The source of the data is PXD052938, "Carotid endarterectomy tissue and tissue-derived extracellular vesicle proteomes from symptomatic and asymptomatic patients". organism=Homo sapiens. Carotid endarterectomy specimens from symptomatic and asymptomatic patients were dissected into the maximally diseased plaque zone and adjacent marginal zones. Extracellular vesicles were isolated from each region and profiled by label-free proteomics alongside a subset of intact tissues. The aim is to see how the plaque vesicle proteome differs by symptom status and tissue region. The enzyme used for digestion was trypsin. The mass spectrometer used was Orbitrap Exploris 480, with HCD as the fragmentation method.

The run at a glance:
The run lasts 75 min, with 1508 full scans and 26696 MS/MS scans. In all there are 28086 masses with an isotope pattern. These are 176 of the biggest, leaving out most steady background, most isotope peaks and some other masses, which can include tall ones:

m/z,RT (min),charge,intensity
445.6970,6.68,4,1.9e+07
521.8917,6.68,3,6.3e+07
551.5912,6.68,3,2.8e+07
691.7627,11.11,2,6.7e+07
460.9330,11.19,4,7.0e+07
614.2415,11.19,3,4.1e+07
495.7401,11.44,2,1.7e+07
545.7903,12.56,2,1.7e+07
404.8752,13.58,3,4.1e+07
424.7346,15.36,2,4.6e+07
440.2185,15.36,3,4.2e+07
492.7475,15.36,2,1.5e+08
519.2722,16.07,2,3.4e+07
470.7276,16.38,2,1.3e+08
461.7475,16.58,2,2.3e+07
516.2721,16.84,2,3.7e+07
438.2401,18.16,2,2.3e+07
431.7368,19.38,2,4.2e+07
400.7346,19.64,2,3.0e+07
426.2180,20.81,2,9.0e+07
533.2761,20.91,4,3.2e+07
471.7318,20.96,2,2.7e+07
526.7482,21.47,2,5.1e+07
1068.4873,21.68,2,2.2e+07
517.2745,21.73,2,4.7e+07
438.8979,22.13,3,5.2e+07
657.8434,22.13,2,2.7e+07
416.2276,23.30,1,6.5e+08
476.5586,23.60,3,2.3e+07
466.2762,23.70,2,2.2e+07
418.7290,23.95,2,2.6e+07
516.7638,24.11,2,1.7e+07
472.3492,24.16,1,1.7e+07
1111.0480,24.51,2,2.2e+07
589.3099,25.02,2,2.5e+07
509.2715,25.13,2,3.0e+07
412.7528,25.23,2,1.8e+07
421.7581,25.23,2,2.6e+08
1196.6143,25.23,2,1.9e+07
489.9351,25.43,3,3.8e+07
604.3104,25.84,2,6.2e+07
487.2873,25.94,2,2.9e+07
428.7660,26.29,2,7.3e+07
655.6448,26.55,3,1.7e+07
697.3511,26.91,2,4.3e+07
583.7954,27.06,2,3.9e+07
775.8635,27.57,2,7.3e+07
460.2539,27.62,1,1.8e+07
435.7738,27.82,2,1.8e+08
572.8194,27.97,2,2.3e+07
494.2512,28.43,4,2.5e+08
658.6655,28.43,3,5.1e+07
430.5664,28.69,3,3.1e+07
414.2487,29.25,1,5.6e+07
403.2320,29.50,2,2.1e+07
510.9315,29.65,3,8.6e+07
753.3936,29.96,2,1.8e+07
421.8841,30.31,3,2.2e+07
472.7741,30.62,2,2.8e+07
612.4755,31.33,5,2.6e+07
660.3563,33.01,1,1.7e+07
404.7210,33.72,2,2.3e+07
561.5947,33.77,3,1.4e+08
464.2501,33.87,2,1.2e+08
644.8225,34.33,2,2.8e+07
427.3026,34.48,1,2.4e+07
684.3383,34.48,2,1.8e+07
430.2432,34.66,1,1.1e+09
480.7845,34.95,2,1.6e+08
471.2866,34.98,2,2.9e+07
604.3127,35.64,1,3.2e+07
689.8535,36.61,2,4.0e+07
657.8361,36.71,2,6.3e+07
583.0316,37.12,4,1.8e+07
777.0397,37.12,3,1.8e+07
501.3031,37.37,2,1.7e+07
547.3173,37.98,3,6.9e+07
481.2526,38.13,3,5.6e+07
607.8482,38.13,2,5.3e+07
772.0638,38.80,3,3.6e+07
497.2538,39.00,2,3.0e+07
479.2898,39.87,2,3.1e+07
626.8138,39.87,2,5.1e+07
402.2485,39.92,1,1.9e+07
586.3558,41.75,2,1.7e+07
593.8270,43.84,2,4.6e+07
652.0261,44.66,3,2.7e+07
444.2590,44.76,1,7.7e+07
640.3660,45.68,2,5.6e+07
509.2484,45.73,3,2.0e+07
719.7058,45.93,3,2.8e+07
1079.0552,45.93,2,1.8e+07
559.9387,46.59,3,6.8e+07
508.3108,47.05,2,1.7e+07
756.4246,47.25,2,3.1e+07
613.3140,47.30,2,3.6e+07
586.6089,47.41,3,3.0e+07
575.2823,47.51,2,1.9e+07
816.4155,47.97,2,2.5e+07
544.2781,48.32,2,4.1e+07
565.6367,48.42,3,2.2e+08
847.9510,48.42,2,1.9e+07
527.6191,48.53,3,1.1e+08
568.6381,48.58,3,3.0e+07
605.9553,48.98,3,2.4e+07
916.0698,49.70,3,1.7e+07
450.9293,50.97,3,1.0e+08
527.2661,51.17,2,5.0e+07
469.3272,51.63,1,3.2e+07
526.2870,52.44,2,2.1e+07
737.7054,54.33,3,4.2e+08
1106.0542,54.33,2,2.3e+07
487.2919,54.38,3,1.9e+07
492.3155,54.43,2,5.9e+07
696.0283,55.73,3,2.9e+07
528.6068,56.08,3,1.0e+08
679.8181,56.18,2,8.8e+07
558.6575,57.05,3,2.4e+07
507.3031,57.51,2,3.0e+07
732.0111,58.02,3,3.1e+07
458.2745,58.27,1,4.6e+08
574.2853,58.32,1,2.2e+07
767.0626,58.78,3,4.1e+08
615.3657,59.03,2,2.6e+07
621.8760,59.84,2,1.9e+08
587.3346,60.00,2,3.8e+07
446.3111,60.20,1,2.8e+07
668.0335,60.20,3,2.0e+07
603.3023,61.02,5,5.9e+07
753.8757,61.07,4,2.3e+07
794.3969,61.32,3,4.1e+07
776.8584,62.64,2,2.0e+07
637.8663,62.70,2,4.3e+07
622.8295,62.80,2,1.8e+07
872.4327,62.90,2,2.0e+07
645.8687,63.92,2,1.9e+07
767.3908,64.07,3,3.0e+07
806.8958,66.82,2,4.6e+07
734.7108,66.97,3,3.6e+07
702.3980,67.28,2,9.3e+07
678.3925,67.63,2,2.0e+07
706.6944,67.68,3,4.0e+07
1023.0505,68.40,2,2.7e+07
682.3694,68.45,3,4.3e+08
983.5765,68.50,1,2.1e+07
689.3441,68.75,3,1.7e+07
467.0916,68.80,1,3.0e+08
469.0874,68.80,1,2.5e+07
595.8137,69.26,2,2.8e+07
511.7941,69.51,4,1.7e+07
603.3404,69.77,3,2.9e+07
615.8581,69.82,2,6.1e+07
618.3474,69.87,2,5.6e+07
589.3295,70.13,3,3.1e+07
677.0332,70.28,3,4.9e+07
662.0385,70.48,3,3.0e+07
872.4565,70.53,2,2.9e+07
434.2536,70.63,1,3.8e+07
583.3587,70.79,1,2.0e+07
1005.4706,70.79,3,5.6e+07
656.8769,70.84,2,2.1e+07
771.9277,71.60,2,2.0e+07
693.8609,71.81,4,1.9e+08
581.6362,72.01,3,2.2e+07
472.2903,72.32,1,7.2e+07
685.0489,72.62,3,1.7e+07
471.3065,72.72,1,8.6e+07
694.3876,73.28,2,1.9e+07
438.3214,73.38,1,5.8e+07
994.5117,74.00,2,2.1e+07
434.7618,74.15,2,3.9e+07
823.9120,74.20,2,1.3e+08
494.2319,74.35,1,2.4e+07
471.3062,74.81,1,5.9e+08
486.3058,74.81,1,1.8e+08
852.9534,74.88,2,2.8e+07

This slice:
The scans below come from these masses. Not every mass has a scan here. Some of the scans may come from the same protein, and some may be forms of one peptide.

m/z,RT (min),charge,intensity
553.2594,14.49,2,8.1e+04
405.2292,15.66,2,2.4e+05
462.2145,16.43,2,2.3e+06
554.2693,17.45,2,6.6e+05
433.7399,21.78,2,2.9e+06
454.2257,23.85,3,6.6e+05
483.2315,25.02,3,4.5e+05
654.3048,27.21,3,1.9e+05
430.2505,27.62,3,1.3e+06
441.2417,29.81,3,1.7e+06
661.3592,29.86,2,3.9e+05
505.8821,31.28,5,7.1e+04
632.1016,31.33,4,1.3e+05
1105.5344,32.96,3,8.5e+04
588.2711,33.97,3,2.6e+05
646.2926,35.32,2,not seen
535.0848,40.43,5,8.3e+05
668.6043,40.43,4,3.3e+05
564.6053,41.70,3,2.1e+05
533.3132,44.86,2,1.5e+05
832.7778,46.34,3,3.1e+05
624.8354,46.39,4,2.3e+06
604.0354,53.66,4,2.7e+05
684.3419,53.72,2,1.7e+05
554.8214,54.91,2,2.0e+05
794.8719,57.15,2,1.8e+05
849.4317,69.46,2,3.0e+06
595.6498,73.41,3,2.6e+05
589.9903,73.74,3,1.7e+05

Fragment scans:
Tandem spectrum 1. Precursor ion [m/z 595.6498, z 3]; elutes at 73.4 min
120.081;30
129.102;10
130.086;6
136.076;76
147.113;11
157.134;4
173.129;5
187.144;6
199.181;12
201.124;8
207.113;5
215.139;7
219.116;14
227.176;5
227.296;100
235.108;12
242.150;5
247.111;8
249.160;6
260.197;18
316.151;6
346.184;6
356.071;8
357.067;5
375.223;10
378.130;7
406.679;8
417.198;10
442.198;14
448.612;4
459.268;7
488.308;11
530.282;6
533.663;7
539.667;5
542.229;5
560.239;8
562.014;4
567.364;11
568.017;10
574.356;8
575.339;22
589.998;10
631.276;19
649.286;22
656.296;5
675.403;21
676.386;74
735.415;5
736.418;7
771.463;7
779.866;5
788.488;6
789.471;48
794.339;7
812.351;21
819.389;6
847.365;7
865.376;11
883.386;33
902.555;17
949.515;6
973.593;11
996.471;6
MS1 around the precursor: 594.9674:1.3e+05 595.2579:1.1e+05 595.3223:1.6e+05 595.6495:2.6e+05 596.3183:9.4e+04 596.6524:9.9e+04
Suggested sequence: M(ox)VETTAYALLTSLN(deam)LK 0.99
Fragment annotation: 129.102 (y1-H2O); 130.086 (y1-NH3); 136.076 (imm. Y); 147.113 (y1); 173.129 (internal SL-CO); 187.144 (internal LT-CO); 199.181 (internal LL-CO); 201.124 (internal SL); 207.113 (internal AY-CO); 215.139 (internal LT); 219.116 (a2); 227.176 (internal LL); 235.108 (internal AY); 247.111 (b2); 260.197 (y2); 316.151 (internal SLN(deam)); 375.223 (y3); 417.198 (internal TSLN(deam)); 488.308 (y4); 560.239 (b5-H2O); 575.339 (y5); 631.276 (b6-H2O); 649.286 (b6); 676.386 (y6); 771.463 (y7-H2O); 789.471 (y7); 794.339 (b7-H2O); 812.351 (b7); 819.389 (b8-CH4SO); 865.376 (b8-H2O); 883.386 (b8); 902.555 (y8); 973.593 (y9); 996.471 (b9)

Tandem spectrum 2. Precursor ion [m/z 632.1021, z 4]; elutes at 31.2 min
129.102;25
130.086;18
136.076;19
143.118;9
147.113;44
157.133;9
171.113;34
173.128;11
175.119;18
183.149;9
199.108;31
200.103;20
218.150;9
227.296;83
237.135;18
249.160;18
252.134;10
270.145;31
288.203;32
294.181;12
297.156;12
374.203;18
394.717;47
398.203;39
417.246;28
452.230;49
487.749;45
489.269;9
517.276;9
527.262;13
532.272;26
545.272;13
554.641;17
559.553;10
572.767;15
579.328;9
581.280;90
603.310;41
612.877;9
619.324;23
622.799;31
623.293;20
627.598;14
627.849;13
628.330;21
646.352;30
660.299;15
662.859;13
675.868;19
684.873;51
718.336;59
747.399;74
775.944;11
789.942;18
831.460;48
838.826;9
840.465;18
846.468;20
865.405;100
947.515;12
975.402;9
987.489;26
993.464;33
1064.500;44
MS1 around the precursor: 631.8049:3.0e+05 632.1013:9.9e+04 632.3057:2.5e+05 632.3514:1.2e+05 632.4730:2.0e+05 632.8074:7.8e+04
Suggested sequence: ALGTHVIHSTHTLPLTVTSQQGVK 0.90
Fragment annotation: 129.102 (y1-H2O); 130.086 (y1-NH3); 147.113 (y1); 157.133 (a2); 374.203 (y7(2+)); 489.269 (b14(3+)); 579.328 (b6); 619.324 (b12-H2O(2+)); 627.598 (precursor-H2O(4+)); 627.849 (precursor-NH3(4+)); 628.330 (b12(2+)); 646.352 (y6); 675.868 (b13-H2O(2+)); 684.873 (b13(2+)); 747.399 (y7); 789.942 (b15(2+)); 831.460 (b16-H2O(2+)); 840.465 (b16(2+)); 846.468 (y8); 947.515 (y9)

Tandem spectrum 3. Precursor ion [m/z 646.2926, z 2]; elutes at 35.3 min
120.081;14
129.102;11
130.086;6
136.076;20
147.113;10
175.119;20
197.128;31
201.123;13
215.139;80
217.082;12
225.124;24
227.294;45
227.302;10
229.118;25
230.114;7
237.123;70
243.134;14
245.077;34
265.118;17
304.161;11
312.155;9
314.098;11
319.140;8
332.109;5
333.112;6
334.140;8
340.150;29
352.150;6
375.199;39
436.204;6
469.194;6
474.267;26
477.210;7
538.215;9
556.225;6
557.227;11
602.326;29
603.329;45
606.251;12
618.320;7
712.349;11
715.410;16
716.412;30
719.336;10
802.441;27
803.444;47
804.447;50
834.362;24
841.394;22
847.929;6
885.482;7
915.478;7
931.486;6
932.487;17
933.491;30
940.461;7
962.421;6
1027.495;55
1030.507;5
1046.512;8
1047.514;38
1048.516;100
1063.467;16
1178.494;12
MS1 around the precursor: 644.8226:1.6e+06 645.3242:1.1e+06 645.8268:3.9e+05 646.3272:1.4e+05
Suggested sequence: IDTQDIEASHY 0.90
Fragment annotation: 136.076 (imm. Y); 201.123 (a2); 229.118 (b2); 312.155 (b3-H2O); 319.140 (y2); 477.210 (y4); 556.225 (b5-NH3); 606.251 (y5); 719.336 (y6); 834.362 (y7); 962.421 (y8); 1063.467 (y9); 1178.494 (y10)

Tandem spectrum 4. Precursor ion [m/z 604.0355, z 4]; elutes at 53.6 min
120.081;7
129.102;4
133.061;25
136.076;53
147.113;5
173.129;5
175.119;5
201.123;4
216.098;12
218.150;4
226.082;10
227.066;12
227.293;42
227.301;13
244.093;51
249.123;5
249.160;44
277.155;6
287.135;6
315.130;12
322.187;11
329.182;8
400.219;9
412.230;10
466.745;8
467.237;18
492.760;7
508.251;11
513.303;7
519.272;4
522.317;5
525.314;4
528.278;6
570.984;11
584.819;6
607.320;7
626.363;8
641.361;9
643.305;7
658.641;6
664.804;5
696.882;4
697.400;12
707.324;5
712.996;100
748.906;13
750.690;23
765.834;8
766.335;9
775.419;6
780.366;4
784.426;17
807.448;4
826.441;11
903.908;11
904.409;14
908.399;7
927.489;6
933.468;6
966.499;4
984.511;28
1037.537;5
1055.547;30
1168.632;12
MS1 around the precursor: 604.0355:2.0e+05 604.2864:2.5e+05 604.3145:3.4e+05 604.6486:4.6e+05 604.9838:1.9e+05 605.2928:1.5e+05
Suggested sequence: YIYNREEFARFDSDVGEFR 0.90
Fragment annotation: 120.081 (imm. F); 136.076 (imm. Y); 175.119 (y1); 249.160 (a2); 277.155 (b2); 322.187 (y2); 508.251 (y4); 607.320 (y5); 658.641 (y16(3+)); 712.996 (y17(3+)); 750.690 (y18(3+)); 903.908 (b14(2+)); 904.409 (b14(2+) 13C)

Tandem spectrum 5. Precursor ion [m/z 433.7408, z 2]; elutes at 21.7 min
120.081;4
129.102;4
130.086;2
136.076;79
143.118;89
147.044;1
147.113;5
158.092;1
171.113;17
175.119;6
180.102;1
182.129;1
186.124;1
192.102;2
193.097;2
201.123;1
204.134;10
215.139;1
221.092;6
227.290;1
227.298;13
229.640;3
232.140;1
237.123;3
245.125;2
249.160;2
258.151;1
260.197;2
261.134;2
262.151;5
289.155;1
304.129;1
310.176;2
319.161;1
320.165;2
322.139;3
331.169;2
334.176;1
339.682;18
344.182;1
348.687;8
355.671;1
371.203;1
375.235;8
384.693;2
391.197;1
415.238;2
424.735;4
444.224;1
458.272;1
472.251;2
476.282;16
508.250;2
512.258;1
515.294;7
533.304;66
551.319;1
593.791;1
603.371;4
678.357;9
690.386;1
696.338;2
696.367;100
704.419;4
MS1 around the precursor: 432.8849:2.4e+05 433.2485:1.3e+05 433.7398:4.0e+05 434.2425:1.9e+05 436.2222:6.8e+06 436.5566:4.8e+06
Suggested sequence: GIYGTISR 0.99
Fragment annotation: 136.076 (imm. Y); 143.118 (a2); 158.092 (y1-NH3); 171.113 (b2); 175.119 (y1); 193.097 (internal YG-CO); 201.123 (internal IS); 215.139 (internal TI); 221.092 (internal YG); 229.640 (y4-H2O(2+)); 245.125 (y2-NH3); 258.151 (y5-H2O(2+)); 262.151 (y2); 304.129 (internal YGT-H2O); 322.139 (internal YGT); 334.176 (b3); 339.682 (y6-H2O(2+)); 348.687 (y6(2+)); 375.235 (y3); 391.197 (b4); 424.735 (precursor-H2O(2+)); 458.272 (y4-H2O); 476.282 (y4); 515.294 (y5-H2O); 533.304 (y5); 678.357 (y6-H2O); 696.367 (y6)

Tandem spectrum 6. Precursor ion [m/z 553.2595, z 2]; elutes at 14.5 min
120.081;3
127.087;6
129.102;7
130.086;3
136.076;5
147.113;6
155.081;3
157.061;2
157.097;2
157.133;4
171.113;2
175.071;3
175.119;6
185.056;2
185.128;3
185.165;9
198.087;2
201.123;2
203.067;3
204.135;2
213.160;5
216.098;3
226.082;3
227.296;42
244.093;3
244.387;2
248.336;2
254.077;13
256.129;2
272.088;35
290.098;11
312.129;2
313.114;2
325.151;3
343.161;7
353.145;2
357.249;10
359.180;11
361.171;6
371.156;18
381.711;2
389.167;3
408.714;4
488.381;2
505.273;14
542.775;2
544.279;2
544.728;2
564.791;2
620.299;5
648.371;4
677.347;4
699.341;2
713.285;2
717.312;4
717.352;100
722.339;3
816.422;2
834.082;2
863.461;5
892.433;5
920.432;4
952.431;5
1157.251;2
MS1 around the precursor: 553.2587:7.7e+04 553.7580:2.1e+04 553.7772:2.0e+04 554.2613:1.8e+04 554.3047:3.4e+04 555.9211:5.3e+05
Suggested sequence: DSSVPN(deam)TGTAR 0.99
Fragment annotation: 175.071 (a2); 175.119 (y1); 185.056 (b2-H2O); 203.067 (b2); 272.088 (b3-H2O); 290.098 (b3); 359.180 (y7(2+)); 361.171 (a4); 371.156 (b4-H2O); 389.167 (b4); 408.714 (y8(2+)); 505.273 (y5); 620.299 (y6); 699.341 (y7-H2O); 717.352 (y7); 816.422 (y8)

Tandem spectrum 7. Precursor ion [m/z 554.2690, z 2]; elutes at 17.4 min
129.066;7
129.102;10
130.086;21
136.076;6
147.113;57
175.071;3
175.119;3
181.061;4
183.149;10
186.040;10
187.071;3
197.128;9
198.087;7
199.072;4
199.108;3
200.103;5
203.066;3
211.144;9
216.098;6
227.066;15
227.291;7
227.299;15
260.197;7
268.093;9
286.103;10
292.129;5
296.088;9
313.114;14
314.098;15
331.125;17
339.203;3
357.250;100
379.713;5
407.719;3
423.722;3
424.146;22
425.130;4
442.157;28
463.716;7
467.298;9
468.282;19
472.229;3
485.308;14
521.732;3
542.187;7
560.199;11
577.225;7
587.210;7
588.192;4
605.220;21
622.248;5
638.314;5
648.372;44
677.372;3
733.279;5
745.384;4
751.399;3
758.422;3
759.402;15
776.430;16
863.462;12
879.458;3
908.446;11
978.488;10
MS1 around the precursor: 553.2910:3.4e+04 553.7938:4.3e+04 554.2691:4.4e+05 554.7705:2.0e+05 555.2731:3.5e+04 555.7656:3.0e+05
Suggested sequence: EN(deam)SQYQPIK 0.99
Fragment annotation: 129.102 (y1-H2O); 130.086 (y1-NH3); 136.076 (imm. Y); 147.113 (y1); 175.071 (internal N(deam)S-CO); 183.149 (internal PI-CO); 198.087 (internal SQ-H2O); 203.066 (internal N(deam)S); 211.144 (internal PI); 216.098 (internal SQ); 227.066 (b2-H2O); 260.197 (y2); 292.129 (internal QY); 313.114 (internal N(deam)SQ-H2O); 314.098 (b3-H2O); 331.125 (internal N(deam)SQ); 339.203 (internal QPI); 357.250 (y3); 423.722 (y7-NH3(2+)); 442.157 (b4-H2O); 467.298 (y4-H2O); 468.282 (y4-NH3); 485.308 (y4); 605.220 (b5-H2O); 648.372 (y5); 733.279 (b6-H2O); 759.402 (y6-NH3); 776.430 (y6); 863.462 (y7); 978.488 (y8)

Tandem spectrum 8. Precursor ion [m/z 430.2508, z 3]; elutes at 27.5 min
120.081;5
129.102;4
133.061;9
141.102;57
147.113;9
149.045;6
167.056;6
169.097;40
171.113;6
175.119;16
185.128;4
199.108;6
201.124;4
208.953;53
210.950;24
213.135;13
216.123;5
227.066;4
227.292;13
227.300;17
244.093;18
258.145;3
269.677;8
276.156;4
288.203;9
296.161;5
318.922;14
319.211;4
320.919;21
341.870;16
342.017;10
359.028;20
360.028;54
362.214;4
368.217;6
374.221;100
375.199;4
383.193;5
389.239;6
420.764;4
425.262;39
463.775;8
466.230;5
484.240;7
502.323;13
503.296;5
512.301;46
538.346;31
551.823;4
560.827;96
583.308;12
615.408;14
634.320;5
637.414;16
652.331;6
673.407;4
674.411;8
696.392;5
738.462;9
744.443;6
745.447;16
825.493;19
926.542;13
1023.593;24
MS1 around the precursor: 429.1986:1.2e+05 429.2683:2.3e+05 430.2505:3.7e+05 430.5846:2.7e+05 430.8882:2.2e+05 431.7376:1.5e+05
Suggested sequence: PAPPTSTVIHIR 0.99
Fragment annotation: 141.102 (a2); 169.097 (b2); 171.113 (internal PT-CO); 175.119 (y1); 199.108 (internal PT); 201.124 (internal TV); 213.135 (y3(2+)); 269.677 (y4(2+)); 288.203 (y2); 296.161 (internal PPT); 319.211 (y5(2+)); 341.870 (y9(3+)); 374.221 (y10(3+)); 383.193 (internal PPTS); 425.262 (y3); 463.775 (y8(2+)); 484.240 (internal PPTST); 503.296 (y9-H2O(2+)); 512.301 (y9(2+)); 538.346 (y4); 551.823 (y10-H2O(2+)); 560.827 (y10(2+)); 583.308 (internal PPTSTV); 634.320 (b7-H2O); 637.414 (y5); 652.331 (b7); 738.462 (y6); 825.493 (y7); 926.542 (y8); 1023.593 (y9)

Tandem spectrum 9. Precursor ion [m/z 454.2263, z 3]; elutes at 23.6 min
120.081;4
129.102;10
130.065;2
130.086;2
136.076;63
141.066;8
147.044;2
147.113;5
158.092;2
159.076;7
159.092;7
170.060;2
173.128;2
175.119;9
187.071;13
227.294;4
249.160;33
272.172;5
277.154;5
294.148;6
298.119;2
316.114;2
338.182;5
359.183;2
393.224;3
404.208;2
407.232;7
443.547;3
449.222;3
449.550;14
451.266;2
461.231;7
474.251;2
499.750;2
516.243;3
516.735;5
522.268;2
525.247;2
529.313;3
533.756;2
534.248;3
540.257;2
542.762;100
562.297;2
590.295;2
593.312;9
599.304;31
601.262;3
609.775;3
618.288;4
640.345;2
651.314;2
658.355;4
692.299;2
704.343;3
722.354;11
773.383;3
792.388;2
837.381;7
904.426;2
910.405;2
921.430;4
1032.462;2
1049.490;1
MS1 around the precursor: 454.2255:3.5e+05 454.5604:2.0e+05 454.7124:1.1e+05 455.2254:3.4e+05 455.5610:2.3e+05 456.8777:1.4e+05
Suggested sequence: YIYNREEFAR 0.99
Fragment annotation: 120.081 (imm. F); 136.076 (imm. Y); 158.092 (y1-NH3); 175.119 (y1); 249.160 (a2); 277.154 (b2); 393.224 (y3); 404.208 (y6(2+)); 461.231 (y7(2+)); 522.268 (y4); 533.756 (y8-H2O(2+)); 534.248 (y8-NH3(2+)); 542.762 (y8(2+)); 590.295 (y9-H2O(2+)); 599.304 (y9(2+)); 651.314 (y5); 904.426 (y7-NH3)
Likely interfering peptide: ADEWLM(ox)K (2+, m/z 454.71): 147.113 (y1); 187.071 (b2); 294.148 (y2); 316.114 (b3); 407.232 (y3); 593.312 (y4); 722.354 (y5); 837.381 (y6)

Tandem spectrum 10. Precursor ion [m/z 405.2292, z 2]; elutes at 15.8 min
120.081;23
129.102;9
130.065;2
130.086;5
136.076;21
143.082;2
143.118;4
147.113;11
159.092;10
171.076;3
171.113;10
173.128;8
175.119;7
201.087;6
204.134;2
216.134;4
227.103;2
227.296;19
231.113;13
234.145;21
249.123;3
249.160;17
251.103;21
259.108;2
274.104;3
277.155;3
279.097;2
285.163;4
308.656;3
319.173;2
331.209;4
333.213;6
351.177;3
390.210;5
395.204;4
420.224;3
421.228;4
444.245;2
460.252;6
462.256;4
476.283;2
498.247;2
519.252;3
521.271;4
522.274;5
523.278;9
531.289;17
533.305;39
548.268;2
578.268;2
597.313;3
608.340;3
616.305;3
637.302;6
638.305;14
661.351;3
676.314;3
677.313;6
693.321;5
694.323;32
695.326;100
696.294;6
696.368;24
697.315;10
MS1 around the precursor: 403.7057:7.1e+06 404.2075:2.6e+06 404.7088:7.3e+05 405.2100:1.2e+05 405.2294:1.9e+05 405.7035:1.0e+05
Compared with scan 5, the neutral mass is about 57.02 Da lighter. Shared peaks include scan 5's y1, y4, y5 and y6. Shifted by that mass: that scan's b3 to 277.155 (b2 here).
Suggested sequence: IYGTISR 0.55; alternatively LYGSNKK 0.35
More than one sequence is compatible with the scan.
Fragment annotation (top candidate): 136.076 (imm. Y); 175.119 (y1); 249.160 (a2); 277.155 (b2); 476.283 (y4); 533.305 (y5); 696.368 (y6)

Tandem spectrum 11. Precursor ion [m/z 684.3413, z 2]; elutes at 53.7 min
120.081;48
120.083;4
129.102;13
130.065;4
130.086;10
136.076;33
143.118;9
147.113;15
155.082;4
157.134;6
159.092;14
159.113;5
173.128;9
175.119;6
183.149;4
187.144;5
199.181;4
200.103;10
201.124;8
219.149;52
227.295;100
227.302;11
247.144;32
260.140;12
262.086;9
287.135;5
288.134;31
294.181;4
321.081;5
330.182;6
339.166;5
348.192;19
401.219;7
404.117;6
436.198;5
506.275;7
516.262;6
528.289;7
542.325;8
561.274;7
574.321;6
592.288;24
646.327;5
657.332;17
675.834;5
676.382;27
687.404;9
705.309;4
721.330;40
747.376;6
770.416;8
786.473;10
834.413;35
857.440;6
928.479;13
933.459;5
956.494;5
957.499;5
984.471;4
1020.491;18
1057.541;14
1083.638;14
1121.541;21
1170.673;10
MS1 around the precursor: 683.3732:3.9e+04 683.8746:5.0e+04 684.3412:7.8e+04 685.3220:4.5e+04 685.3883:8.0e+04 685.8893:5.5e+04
Suggested sequence: FVTWIEGVM(ox)RN 0.99
Fragment annotation: 120.081 (imm. F); 159.092 (imm. W); 173.128 (internal VT-CO); 201.124 (internal VT); 219.149 (a2); 247.144 (b2); 288.134 (y5-NH3(2+)); 330.182 (b3-H2O); 348.192 (b3); 401.219 (internal TWI); 436.198 (y3); 516.262 (b4-H2O); 528.289 (y5-CH4SO); 561.274 (y9(2+)); 592.288 (y5); 657.332 (y6-CH4SO); 675.834 (precursor-NH3(2+)); 721.330 (y6); 770.416 (y7-CH4SO); 834.413 (y7); 956.494 (y8-CH4SO); 957.499 (y8-CH4SO 13C); 1020.491 (y8); 1057.541 (y9-CH4SO); 1121.541 (y9)

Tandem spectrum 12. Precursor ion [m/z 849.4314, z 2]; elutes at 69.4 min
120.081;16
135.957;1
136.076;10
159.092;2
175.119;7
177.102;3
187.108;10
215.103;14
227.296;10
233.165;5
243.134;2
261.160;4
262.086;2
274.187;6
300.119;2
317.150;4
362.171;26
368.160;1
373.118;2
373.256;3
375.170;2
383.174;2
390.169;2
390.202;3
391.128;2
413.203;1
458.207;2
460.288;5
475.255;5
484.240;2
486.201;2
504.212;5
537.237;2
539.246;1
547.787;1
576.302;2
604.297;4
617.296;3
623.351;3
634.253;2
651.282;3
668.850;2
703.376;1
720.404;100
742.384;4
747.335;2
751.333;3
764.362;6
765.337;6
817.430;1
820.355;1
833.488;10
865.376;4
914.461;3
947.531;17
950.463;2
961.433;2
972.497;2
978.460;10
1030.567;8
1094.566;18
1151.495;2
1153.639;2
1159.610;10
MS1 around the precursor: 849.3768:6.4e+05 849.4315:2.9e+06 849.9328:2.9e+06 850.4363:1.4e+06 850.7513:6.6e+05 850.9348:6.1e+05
Suggested sequence: DVFLEM(ox)NIPYSVVR 0.99
Fragment annotation: 120.081 (imm. F); 136.076 (imm. Y); 175.119 (y1); 187.108 (a2); 215.103 (b2); 233.165 (internal FL-CO); 243.134 (internal LE); 261.160 (internal FL); 262.086 (internal M(ox)N); 274.187 (y2); 362.171 (b3); 373.118 (internal EM(ox)N-H2O); 373.256 (y3); 375.170 (internal M(ox)NI); 390.169 (internal LEM(ox)); 390.202 (internal FLE); 391.128 (internal EM(ox)N); 460.288 (y4); 475.255 (b4); 504.212 (internal LEM(ox)N); 537.237 (internal FLEM(ox)); 547.787 (y9(2+)); 576.302 (a5); 604.297 (b5); 623.351 (y5); 668.850 (y11(2+)); 703.376 (y6-NH3); 720.404 (y6); 742.384 (y12(2+)); 751.333 (b6); 817.430 (precursor-CH4SO(2+)); 833.488 (y7); 865.376 (b7); 914.461 (b8-CH4SO); 947.531 (y8); 950.463 (a8); 961.433 (b8-NH3); 978.460 (b8); 1030.567 (y9-CH4SO); 1094.566 (y9); 1159.610 (y10-CH4SO)

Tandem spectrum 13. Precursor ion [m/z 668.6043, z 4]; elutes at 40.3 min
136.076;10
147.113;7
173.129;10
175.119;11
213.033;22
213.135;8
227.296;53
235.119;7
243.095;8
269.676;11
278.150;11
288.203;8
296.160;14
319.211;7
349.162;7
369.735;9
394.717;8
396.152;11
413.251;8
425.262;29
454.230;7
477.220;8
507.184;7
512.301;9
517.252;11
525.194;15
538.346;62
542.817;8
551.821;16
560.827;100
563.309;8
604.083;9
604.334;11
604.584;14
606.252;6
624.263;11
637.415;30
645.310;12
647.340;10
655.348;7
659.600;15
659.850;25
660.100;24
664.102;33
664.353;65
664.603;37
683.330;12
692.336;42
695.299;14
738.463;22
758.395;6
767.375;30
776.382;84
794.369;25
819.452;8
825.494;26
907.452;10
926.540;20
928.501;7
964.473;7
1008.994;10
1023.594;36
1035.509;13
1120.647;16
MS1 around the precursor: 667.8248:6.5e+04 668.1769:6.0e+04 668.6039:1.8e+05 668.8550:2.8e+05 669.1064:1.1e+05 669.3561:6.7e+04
Against scan 8, this peptide measures about 1382.66 Da heavier. The peaks in common include that scan's y5, y5(2+), y6, y7, y8, y9, y9(2+) and y10(2+).
Suggested sequence: EEHEVAVLGAPHNPAPPTSTVIHIR 0.99
Fragment annotation: 175.119 (y1); 213.135 (y3(2+)); 235.119 (internal PH); 269.676 (y4(2+)); 278.150 (internal PPT-H2O); 288.203 (y2); 296.160 (internal PPT); 319.211 (y5(2+)); 349.162 (internal PHN); 369.735 (y6(2+)); 396.152 (b3); 413.251 (y7(2+)); 425.262 (y3); 454.230 (b8(2+)); 507.184 (b4-H2O); 512.301 (y9(2+)); 517.252 (internal PHNPA); 525.194 (b4); 538.346 (y4); 551.821 (y10-H2O(2+)); 560.827 (y10(2+)); 604.083 (y23(4+)); 604.334 (y23(4+) 13C); 604.584 (y23(4+) 13C2); 606.252 (b5-H2O); 624.263 (b5); 637.415 (y5); 664.102 (precursor-H2O(4+)); 664.353 (precursor-NH3(4+)); 664.603 (precursor-NH3(4+) 13C); 683.330 (b13-H2O(2+)); 692.336 (b13(2+)); 695.299 (b6); 738.463 (y6); 767.375 (b15-H2O(2+)); 776.382 (b15(2+)); 794.369 (b7); 825.494 (y7); 907.452 (b8); 926.540 (y8); 964.473 (b9); 1008.994 (b20-H2O(2+)); 1023.594 (y9); 1035.509 (b10); 1120.647 (y10)

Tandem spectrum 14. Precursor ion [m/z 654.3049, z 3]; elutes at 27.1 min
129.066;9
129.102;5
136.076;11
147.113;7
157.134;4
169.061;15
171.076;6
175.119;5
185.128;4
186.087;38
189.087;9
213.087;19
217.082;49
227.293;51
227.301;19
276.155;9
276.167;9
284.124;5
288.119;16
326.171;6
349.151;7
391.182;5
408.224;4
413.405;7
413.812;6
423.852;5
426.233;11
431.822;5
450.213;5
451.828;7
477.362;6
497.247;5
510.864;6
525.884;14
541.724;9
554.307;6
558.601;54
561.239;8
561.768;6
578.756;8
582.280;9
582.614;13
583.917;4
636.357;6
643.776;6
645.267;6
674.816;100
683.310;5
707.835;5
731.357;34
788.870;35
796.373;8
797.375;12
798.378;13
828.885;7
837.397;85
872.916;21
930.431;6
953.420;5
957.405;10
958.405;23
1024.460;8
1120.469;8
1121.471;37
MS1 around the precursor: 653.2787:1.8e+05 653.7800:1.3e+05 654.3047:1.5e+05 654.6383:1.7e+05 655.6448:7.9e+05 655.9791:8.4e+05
Suggested sequence: TDAPDLPEENQAREGYR 0.99
Fragment annotation: 136.076 (imm. Y); 175.119 (y1); 189.087 (a2); 213.087 (internal PD); 217.082 (b2); 284.124 (internal DAP); 288.119 (b3); 326.171 (internal PDL); 497.247 (y8(2+)); 558.601 (y14(3+)); 561.768 (y9(2+)); 582.280 (y15(3+)); 582.614 (y15(3+) 13C); 674.816 (y11(2+)); 731.357 (y12(2+)); 788.870 (y13(2+)); 828.885 (y14-NH3(2+)); 837.397 (y14(2+)); 872.916 (y15(2+)); 930.431 (y16(2+))

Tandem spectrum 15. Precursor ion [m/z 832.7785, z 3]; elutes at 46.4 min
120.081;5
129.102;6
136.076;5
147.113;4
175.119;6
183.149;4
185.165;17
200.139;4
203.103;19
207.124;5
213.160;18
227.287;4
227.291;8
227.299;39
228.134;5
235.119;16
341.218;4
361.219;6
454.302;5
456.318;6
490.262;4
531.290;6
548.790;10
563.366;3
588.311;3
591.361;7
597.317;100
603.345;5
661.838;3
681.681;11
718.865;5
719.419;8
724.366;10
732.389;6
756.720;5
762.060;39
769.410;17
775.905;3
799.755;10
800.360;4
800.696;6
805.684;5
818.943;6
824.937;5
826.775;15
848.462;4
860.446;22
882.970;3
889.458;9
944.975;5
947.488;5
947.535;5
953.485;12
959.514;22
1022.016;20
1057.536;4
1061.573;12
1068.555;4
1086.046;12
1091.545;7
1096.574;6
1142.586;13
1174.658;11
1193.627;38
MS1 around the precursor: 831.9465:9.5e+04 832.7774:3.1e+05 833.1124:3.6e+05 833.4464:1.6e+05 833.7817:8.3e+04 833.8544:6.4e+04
Suggested sequence: VILGAHQEVNLEPHVQEIEVSR 0.99
Fragment annotation: 175.119 (y1); 185.165 (a2); 200.139 (internal NL-CO); 207.124 (internal PH-CO); 213.160 (b2); 228.134 (internal NL); 235.119 (internal PH); 361.219 (y3); 454.302 (b5); 490.262 (y4); 531.290 (b10(2+)); 548.790 (y9(2+)); 563.366 (a6); 588.311 (y10-H2O(2+)); 591.361 (b6); 597.317 (y10(2+)); 603.345 (y5); 661.838 (y11(2+)); 719.419 (b7); 724.366 (y19(3+)); 732.389 (y6); 762.060 (y20(3+)); 769.410 (b14(2+)); 799.755 (y21(3+)); 818.943 (b15(2+)); 824.937 (y14(2+)); 826.775 (precursor-H2O(3+)); 848.462 (b8); 860.446 (y7); 882.970 (b16(2+)); 889.458 (y15(2+)); 944.975 (y16-NH3(2+)); 947.488 (b17(2+)); 947.535 (b9); 953.485 (y16(2+)); 959.514 (y8); 1022.016 (y17(2+)); 1057.536 (y18(2+)); 1061.573 (b10); 1068.555 (b19(2+)); 1086.046 (y19(2+)); 1096.574 (y9); 1142.586 (y20(2+)); 1174.658 (b11); 1193.627 (y10)

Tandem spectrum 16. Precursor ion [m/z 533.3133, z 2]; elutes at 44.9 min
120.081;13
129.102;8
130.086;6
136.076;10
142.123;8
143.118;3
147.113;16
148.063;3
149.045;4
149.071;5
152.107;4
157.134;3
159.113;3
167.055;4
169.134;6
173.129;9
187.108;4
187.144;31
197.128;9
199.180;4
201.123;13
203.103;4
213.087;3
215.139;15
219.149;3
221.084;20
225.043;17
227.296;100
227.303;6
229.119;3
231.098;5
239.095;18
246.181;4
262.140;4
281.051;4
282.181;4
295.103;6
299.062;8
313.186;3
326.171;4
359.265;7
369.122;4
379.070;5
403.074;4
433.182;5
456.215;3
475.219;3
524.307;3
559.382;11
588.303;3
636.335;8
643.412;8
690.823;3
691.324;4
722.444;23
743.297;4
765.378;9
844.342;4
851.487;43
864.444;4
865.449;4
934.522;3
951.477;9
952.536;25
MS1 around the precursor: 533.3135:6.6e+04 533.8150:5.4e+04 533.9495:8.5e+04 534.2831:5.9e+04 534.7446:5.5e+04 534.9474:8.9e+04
Suggested sequence: LTEYSLLVK 0.99
Fragment annotation: 129.102 (y1-H2O); 130.086 (y1-NH3); 136.076 (imm. Y); 147.113 (y1); 187.144 (a2); 197.128 (b2-H2O); 215.139 (b2); 246.181 (y2); 326.171 (b3-H2O); 359.265 (y3); 524.307 (precursor-H2O(2+)); 559.382 (y5); 722.444 (y6); 851.487 (y7); 934.522 (y8-H2O); 952.536 (y8)

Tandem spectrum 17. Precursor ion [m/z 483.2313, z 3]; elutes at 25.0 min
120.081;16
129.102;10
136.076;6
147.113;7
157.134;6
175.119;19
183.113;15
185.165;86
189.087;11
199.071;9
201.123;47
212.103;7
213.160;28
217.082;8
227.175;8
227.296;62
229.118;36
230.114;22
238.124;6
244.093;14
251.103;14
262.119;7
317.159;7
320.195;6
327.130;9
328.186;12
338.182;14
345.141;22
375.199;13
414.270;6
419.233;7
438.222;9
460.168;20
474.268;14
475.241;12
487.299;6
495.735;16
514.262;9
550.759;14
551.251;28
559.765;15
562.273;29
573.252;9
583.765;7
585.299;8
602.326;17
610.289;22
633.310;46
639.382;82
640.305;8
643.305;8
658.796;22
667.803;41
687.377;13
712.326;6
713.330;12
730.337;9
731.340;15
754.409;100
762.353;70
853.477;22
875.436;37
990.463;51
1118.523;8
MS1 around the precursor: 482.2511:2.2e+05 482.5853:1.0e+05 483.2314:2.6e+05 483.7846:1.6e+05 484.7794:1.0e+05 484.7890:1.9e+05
Relative to scan 3, this peptide measures about 156.10 Da heavier. Recurring here: scan 3's b2. Moved by the same mass: that scan's y2 to 475.241 (y3 here), y4 to 633.310 (y5 here), y5 to 762.353 (y6 here), y6 to 875.436 (y7 here), y7 to 990.463 (y8 here).
Suggested sequence: IDTQDIEASHYR 0.99
Fragment annotation: 136.076 (imm. Y); 175.119 (y1); 189.087 (internal DT-CO); 199.071 (internal DT-H2O); 201.123 (a2); 212.103 (internal TQ-H2O); 217.082 (internal DT); 229.118 (b2); 230.114 (internal TQ); 238.124 (y3(2+)); 244.093 (internal QD); 317.159 (y5(2+)); 327.130 (internal DTQ-H2O); 338.182 (y2); 345.141 (internal DTQ); 438.222 (y7(2+)); 460.168 (internal DTQD); 475.241 (y3); 495.735 (y8(2+)); 550.759 (y9-H2O(2+)); 551.251 (y9-NH3(2+)); 559.765 (y9(2+)); 562.273 (y4); 573.252 (b5); 610.289 (y10(2+)); 633.310 (y5); 658.796 (y11-H2O(2+)); 667.803 (y11(2+)); 762.353 (y6); 875.436 (y7); 990.463 (y8); 1118.523 (y9)
Likely interfering peptide: RELDESLQVAER (3+, m/z 482.25): 375.199 (y3); 474.268 (y4); 514.262 (b4); 602.326 (y5); 643.305 (b5); 730.337 (b6)

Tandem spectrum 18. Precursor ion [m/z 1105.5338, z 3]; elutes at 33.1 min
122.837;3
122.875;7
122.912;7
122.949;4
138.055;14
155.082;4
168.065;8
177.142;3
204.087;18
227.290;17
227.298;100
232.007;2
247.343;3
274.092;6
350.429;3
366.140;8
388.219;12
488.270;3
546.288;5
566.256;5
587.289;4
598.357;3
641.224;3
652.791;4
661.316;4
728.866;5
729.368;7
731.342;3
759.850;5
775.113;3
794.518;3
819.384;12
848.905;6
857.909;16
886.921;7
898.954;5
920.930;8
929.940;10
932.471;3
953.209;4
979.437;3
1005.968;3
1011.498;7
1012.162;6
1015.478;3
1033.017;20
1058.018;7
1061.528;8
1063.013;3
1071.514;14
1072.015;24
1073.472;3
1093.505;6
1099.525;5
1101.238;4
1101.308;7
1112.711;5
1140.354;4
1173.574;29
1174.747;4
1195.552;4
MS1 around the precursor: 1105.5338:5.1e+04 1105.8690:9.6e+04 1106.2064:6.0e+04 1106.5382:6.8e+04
Suggested sequence: GPEGPQGQRGETGPP(ox)GPVGSP(ox)GLP(ox)GAIGTDGTP(ox)GAK 0.35
Fragment annotation: 155.082 (b2); 388.219 (y4); 546.288 (y6); 566.256 (b6); 587.289 (y13(2+)); 661.316 (y7); 728.866 (y16(2+)); 729.368 (y16(2+) 13C); 731.342 (b15(2+)); 759.850 (b16(2+)); 819.384 (y9); 848.905 (b18-H2O(2+)); 857.909 (b18(2+)); 898.954 (y20(2+)); 920.930 (b20-H2O(2+)); 929.940 (b20(2+)); 932.471 (y10); 1005.968 (b22-H2O(2+)); 1071.514 (b23(2+)); 1072.015 (b23(2+) 13C); 1093.505 (b11); 1099.525 (precursor-H2O(3+)); 1173.574 (y13)

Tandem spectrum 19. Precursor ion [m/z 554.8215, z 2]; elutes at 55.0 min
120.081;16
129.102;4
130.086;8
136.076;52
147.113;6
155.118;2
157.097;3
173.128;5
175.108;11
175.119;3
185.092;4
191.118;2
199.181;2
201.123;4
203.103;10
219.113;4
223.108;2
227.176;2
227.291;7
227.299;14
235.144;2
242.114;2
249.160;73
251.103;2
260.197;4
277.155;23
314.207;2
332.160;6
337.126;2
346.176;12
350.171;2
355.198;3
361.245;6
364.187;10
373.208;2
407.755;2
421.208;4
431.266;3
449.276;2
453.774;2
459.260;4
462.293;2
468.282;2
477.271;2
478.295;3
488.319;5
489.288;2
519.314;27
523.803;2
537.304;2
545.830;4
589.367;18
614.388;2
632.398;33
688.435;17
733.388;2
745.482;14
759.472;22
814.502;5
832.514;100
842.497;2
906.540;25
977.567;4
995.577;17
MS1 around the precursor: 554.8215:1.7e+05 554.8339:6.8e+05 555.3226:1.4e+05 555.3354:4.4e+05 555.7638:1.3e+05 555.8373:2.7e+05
Suggested sequence: TTFAVTSILR 0.99
Fragment annotation: 120.081 (imm. F); 175.108 (a2); 175.119 (y1); 185.092 (b2-H2O); 203.103 (b2); 314.207 (internal SIL); 332.160 (b3-H2O); 350.171 (b3); 421.208 (b4); 453.774 (y8(2+)); 488.319 (y4); 589.367 (y5); 688.435 (y6); 759.472 (y7); 906.540 (y8)

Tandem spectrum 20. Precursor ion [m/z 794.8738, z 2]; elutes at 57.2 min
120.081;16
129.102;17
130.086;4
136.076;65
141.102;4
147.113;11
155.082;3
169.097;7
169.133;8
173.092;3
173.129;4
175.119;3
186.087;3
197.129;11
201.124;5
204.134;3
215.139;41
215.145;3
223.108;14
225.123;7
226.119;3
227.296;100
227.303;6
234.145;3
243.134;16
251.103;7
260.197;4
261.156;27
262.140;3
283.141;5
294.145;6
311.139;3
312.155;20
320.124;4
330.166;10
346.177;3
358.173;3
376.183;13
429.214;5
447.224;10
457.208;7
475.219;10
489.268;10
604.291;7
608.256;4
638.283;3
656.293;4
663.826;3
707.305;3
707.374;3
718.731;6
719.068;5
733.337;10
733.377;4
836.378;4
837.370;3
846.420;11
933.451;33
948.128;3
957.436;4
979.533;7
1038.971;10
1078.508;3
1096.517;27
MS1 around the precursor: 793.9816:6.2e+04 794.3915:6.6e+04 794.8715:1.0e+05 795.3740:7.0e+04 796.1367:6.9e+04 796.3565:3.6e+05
Suggested sequence: ELSYYSLEDLN(deam)NK 0.70; alternatively ELSYYSLEDLNN(deam)K 0.30
Too few site-determining ions to place the modification firmly.
Fragment annotation (top candidate): 129.102 (y1-H2O); 130.086 (y1-NH3); 136.076 (imm. Y); 147.113 (y1); 173.129 (internal LS-CO); 201.124 (internal LS); 215.139 (a2); 223.108 (internal SY-CO); 225.123 (b2-H2O); 243.134 (b2); 251.103 (internal SY); 261.156 (y2); 312.155 (b3-H2O); 330.166 (b3); 358.173 (y3-H2O); 376.183 (y3); 475.219 (b4-H2O); 489.268 (y4); 604.291 (y5); 638.283 (b5-H2O); 656.293 (b5); 733.337 (y6); 846.420 (y7); 933.451 (y8); 1078.508 (y9-H2O); 1096.517 (y9)

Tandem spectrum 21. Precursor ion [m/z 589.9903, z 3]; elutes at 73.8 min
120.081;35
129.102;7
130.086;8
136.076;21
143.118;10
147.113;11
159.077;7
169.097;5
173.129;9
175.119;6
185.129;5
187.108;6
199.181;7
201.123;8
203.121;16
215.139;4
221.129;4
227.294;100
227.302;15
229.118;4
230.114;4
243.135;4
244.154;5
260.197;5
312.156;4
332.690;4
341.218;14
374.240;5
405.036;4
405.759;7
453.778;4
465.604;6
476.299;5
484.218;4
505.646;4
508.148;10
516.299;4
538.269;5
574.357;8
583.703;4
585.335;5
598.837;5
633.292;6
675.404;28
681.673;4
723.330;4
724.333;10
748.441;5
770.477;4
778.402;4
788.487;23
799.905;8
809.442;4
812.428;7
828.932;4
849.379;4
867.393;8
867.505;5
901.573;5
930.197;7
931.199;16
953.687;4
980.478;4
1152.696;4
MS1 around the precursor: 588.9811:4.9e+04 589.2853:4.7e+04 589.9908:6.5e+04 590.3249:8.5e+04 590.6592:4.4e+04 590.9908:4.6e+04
Suggested sequence: MVETTAYALLTSLNLK 0.99
Fragment annotation: 129.102 (y1-H2O); 130.086 (y1-NH3); 136.076 (imm. Y); 147.113 (y1); 203.121 (a2); 260.197 (y2); 341.218 (internal LNL); 374.240 (y3); 574.357 (y5); 633.292 (b6); 675.404 (y6); 770.477 (y7-H2O); 788.487 (y7); 849.379 (b8-H2O); 867.393 (b8); 901.573 (y8); 980.478 (b9)

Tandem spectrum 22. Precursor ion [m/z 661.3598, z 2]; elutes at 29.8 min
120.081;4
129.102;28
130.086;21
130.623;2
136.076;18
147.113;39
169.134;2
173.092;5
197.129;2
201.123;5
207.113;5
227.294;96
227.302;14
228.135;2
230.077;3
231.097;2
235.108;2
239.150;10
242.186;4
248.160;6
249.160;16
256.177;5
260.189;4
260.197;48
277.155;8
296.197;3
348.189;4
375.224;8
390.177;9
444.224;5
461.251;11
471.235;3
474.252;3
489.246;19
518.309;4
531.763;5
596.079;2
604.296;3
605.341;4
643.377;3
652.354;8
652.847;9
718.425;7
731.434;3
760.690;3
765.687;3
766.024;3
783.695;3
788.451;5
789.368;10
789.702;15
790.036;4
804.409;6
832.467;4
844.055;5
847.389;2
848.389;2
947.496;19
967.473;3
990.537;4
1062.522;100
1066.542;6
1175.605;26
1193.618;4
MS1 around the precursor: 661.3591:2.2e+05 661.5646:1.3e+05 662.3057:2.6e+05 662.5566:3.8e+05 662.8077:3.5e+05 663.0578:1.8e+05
Suggested sequence: VRVYSLNDDLK 0.99
Fragment annotation: 129.102 (y1-H2O); 130.086 (y1-NH3); 136.076 (imm. Y); 147.113 (y1); 201.123 (internal SL); 228.135 (internal LN); 230.077 (internal ND); 239.150 (b2-NH3); 242.186 (y2-H2O); 256.177 (b2); 260.197 (y2); 375.224 (y3); 474.252 (b8(2+)); 518.309 (b4); 531.763 (b9(2+)); 604.296 (y5); 605.341 (b5); 652.354 (precursor-H2O(2+)); 652.847 (precursor-NH3(2+)); 718.425 (b6); 804.409 (y7); 832.467 (b7); 947.496 (b8); 967.473 (y8); 1062.522 (b9); 1066.542 (y9); 1175.605 (b10)

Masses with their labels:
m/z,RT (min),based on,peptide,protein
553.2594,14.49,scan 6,DSSVPN(deam)TGTAR,C5
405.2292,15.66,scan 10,IYGTISR (uncertain),"C5, if the peptide is right"
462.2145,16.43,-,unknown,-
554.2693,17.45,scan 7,EN(deam)SQYQPIK,C5
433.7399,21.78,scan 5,GIYGTISR,C5
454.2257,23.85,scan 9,YIYNREEFAR,HLA-DPB1
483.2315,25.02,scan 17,IDTQDIEASHYR,C5
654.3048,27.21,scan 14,TDAPDLPEENQAREGYR,C5
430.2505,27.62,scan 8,PAPPTSTVIHIR,IFITM3 (or a close relative)
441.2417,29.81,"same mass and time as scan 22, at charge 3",VRVYSLNDDLK,C5
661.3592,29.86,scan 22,VRVYSLNDDLK,C5
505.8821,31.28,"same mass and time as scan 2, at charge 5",ALGTHVIHSTHTLPLTVTSQQGVK,LTBP1
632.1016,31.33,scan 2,ALGTHVIHSTHTLPLTVTSQQGVK,LTBP1
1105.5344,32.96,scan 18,GPEGPQGQRGETGPP(ox)GPVGSP(ox)GLP(ox)GAIGTDGTP(ox)GAK (only a guess),"COL5A2, if the peptide is right"
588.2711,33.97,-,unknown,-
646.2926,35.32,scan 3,IDTQDIEASHY,C5
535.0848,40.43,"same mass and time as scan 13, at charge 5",EEHEVAVLGAPHNPAPPTSTVIHIR,IFITM3
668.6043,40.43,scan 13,EEHEVAVLGAPHNPAPPTSTVIHIR,IFITM3
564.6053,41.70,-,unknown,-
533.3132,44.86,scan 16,LTEYSLLVK,C5
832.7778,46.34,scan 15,VILGAHQEVNLEPHVQEIEVSR,PLG
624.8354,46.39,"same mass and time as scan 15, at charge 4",VILGAHQEVNLEPHVQEIEVSR,PLG
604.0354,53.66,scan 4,YIYNREEFARFDSDVGEFR,HLA-DPB1
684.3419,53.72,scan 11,FVTWIEGVM(ox)RN,PLG
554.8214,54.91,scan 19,TTFAVTSILR,IGHA1
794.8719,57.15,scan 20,ELSYYSLEDLN(deam)NK (site uncertain),C5
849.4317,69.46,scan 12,DVFLEM(ox)NIPYSVVR,C5
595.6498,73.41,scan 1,M(ox)VETTAYALLTSLN(deam)LK,C5
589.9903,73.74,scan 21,MVETTAYALLTSLNLK,C5

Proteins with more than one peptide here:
- Scans 1, 3, 5, 6, 7, 12, 14, 16, 17, 20, 21 and 22: 11 peptides of Complement C5 (C5, P01031). These scans cover residues 143-153, 309-321, 437-453, 822-835, 948-955, 1120-1128, 1236-1262, 1297-1305 and 1381-1392 of its 1676 residues. Scan 10 may belong here too.
- Scans 4 and 9: 2 peptides of HLA class II histocompatibility antigen, DP beta 1 chain (HLA-DPB1, P04440). These scans cover residues 57-75 of its 258 residues.
- Scans 8 and 13: 2 peptides of Interferon-induced transmembrane protein 3 (IFITM3, Q01628). These scans cover residues 25-49 of its 133 residues. 1 of the peptides could also come from a close relative.
- Scans 11 and 15: 2 peptides of Plasminogen (PLG, P00747). These scans cover residues 635-656 and 799-809 of its 810 residues.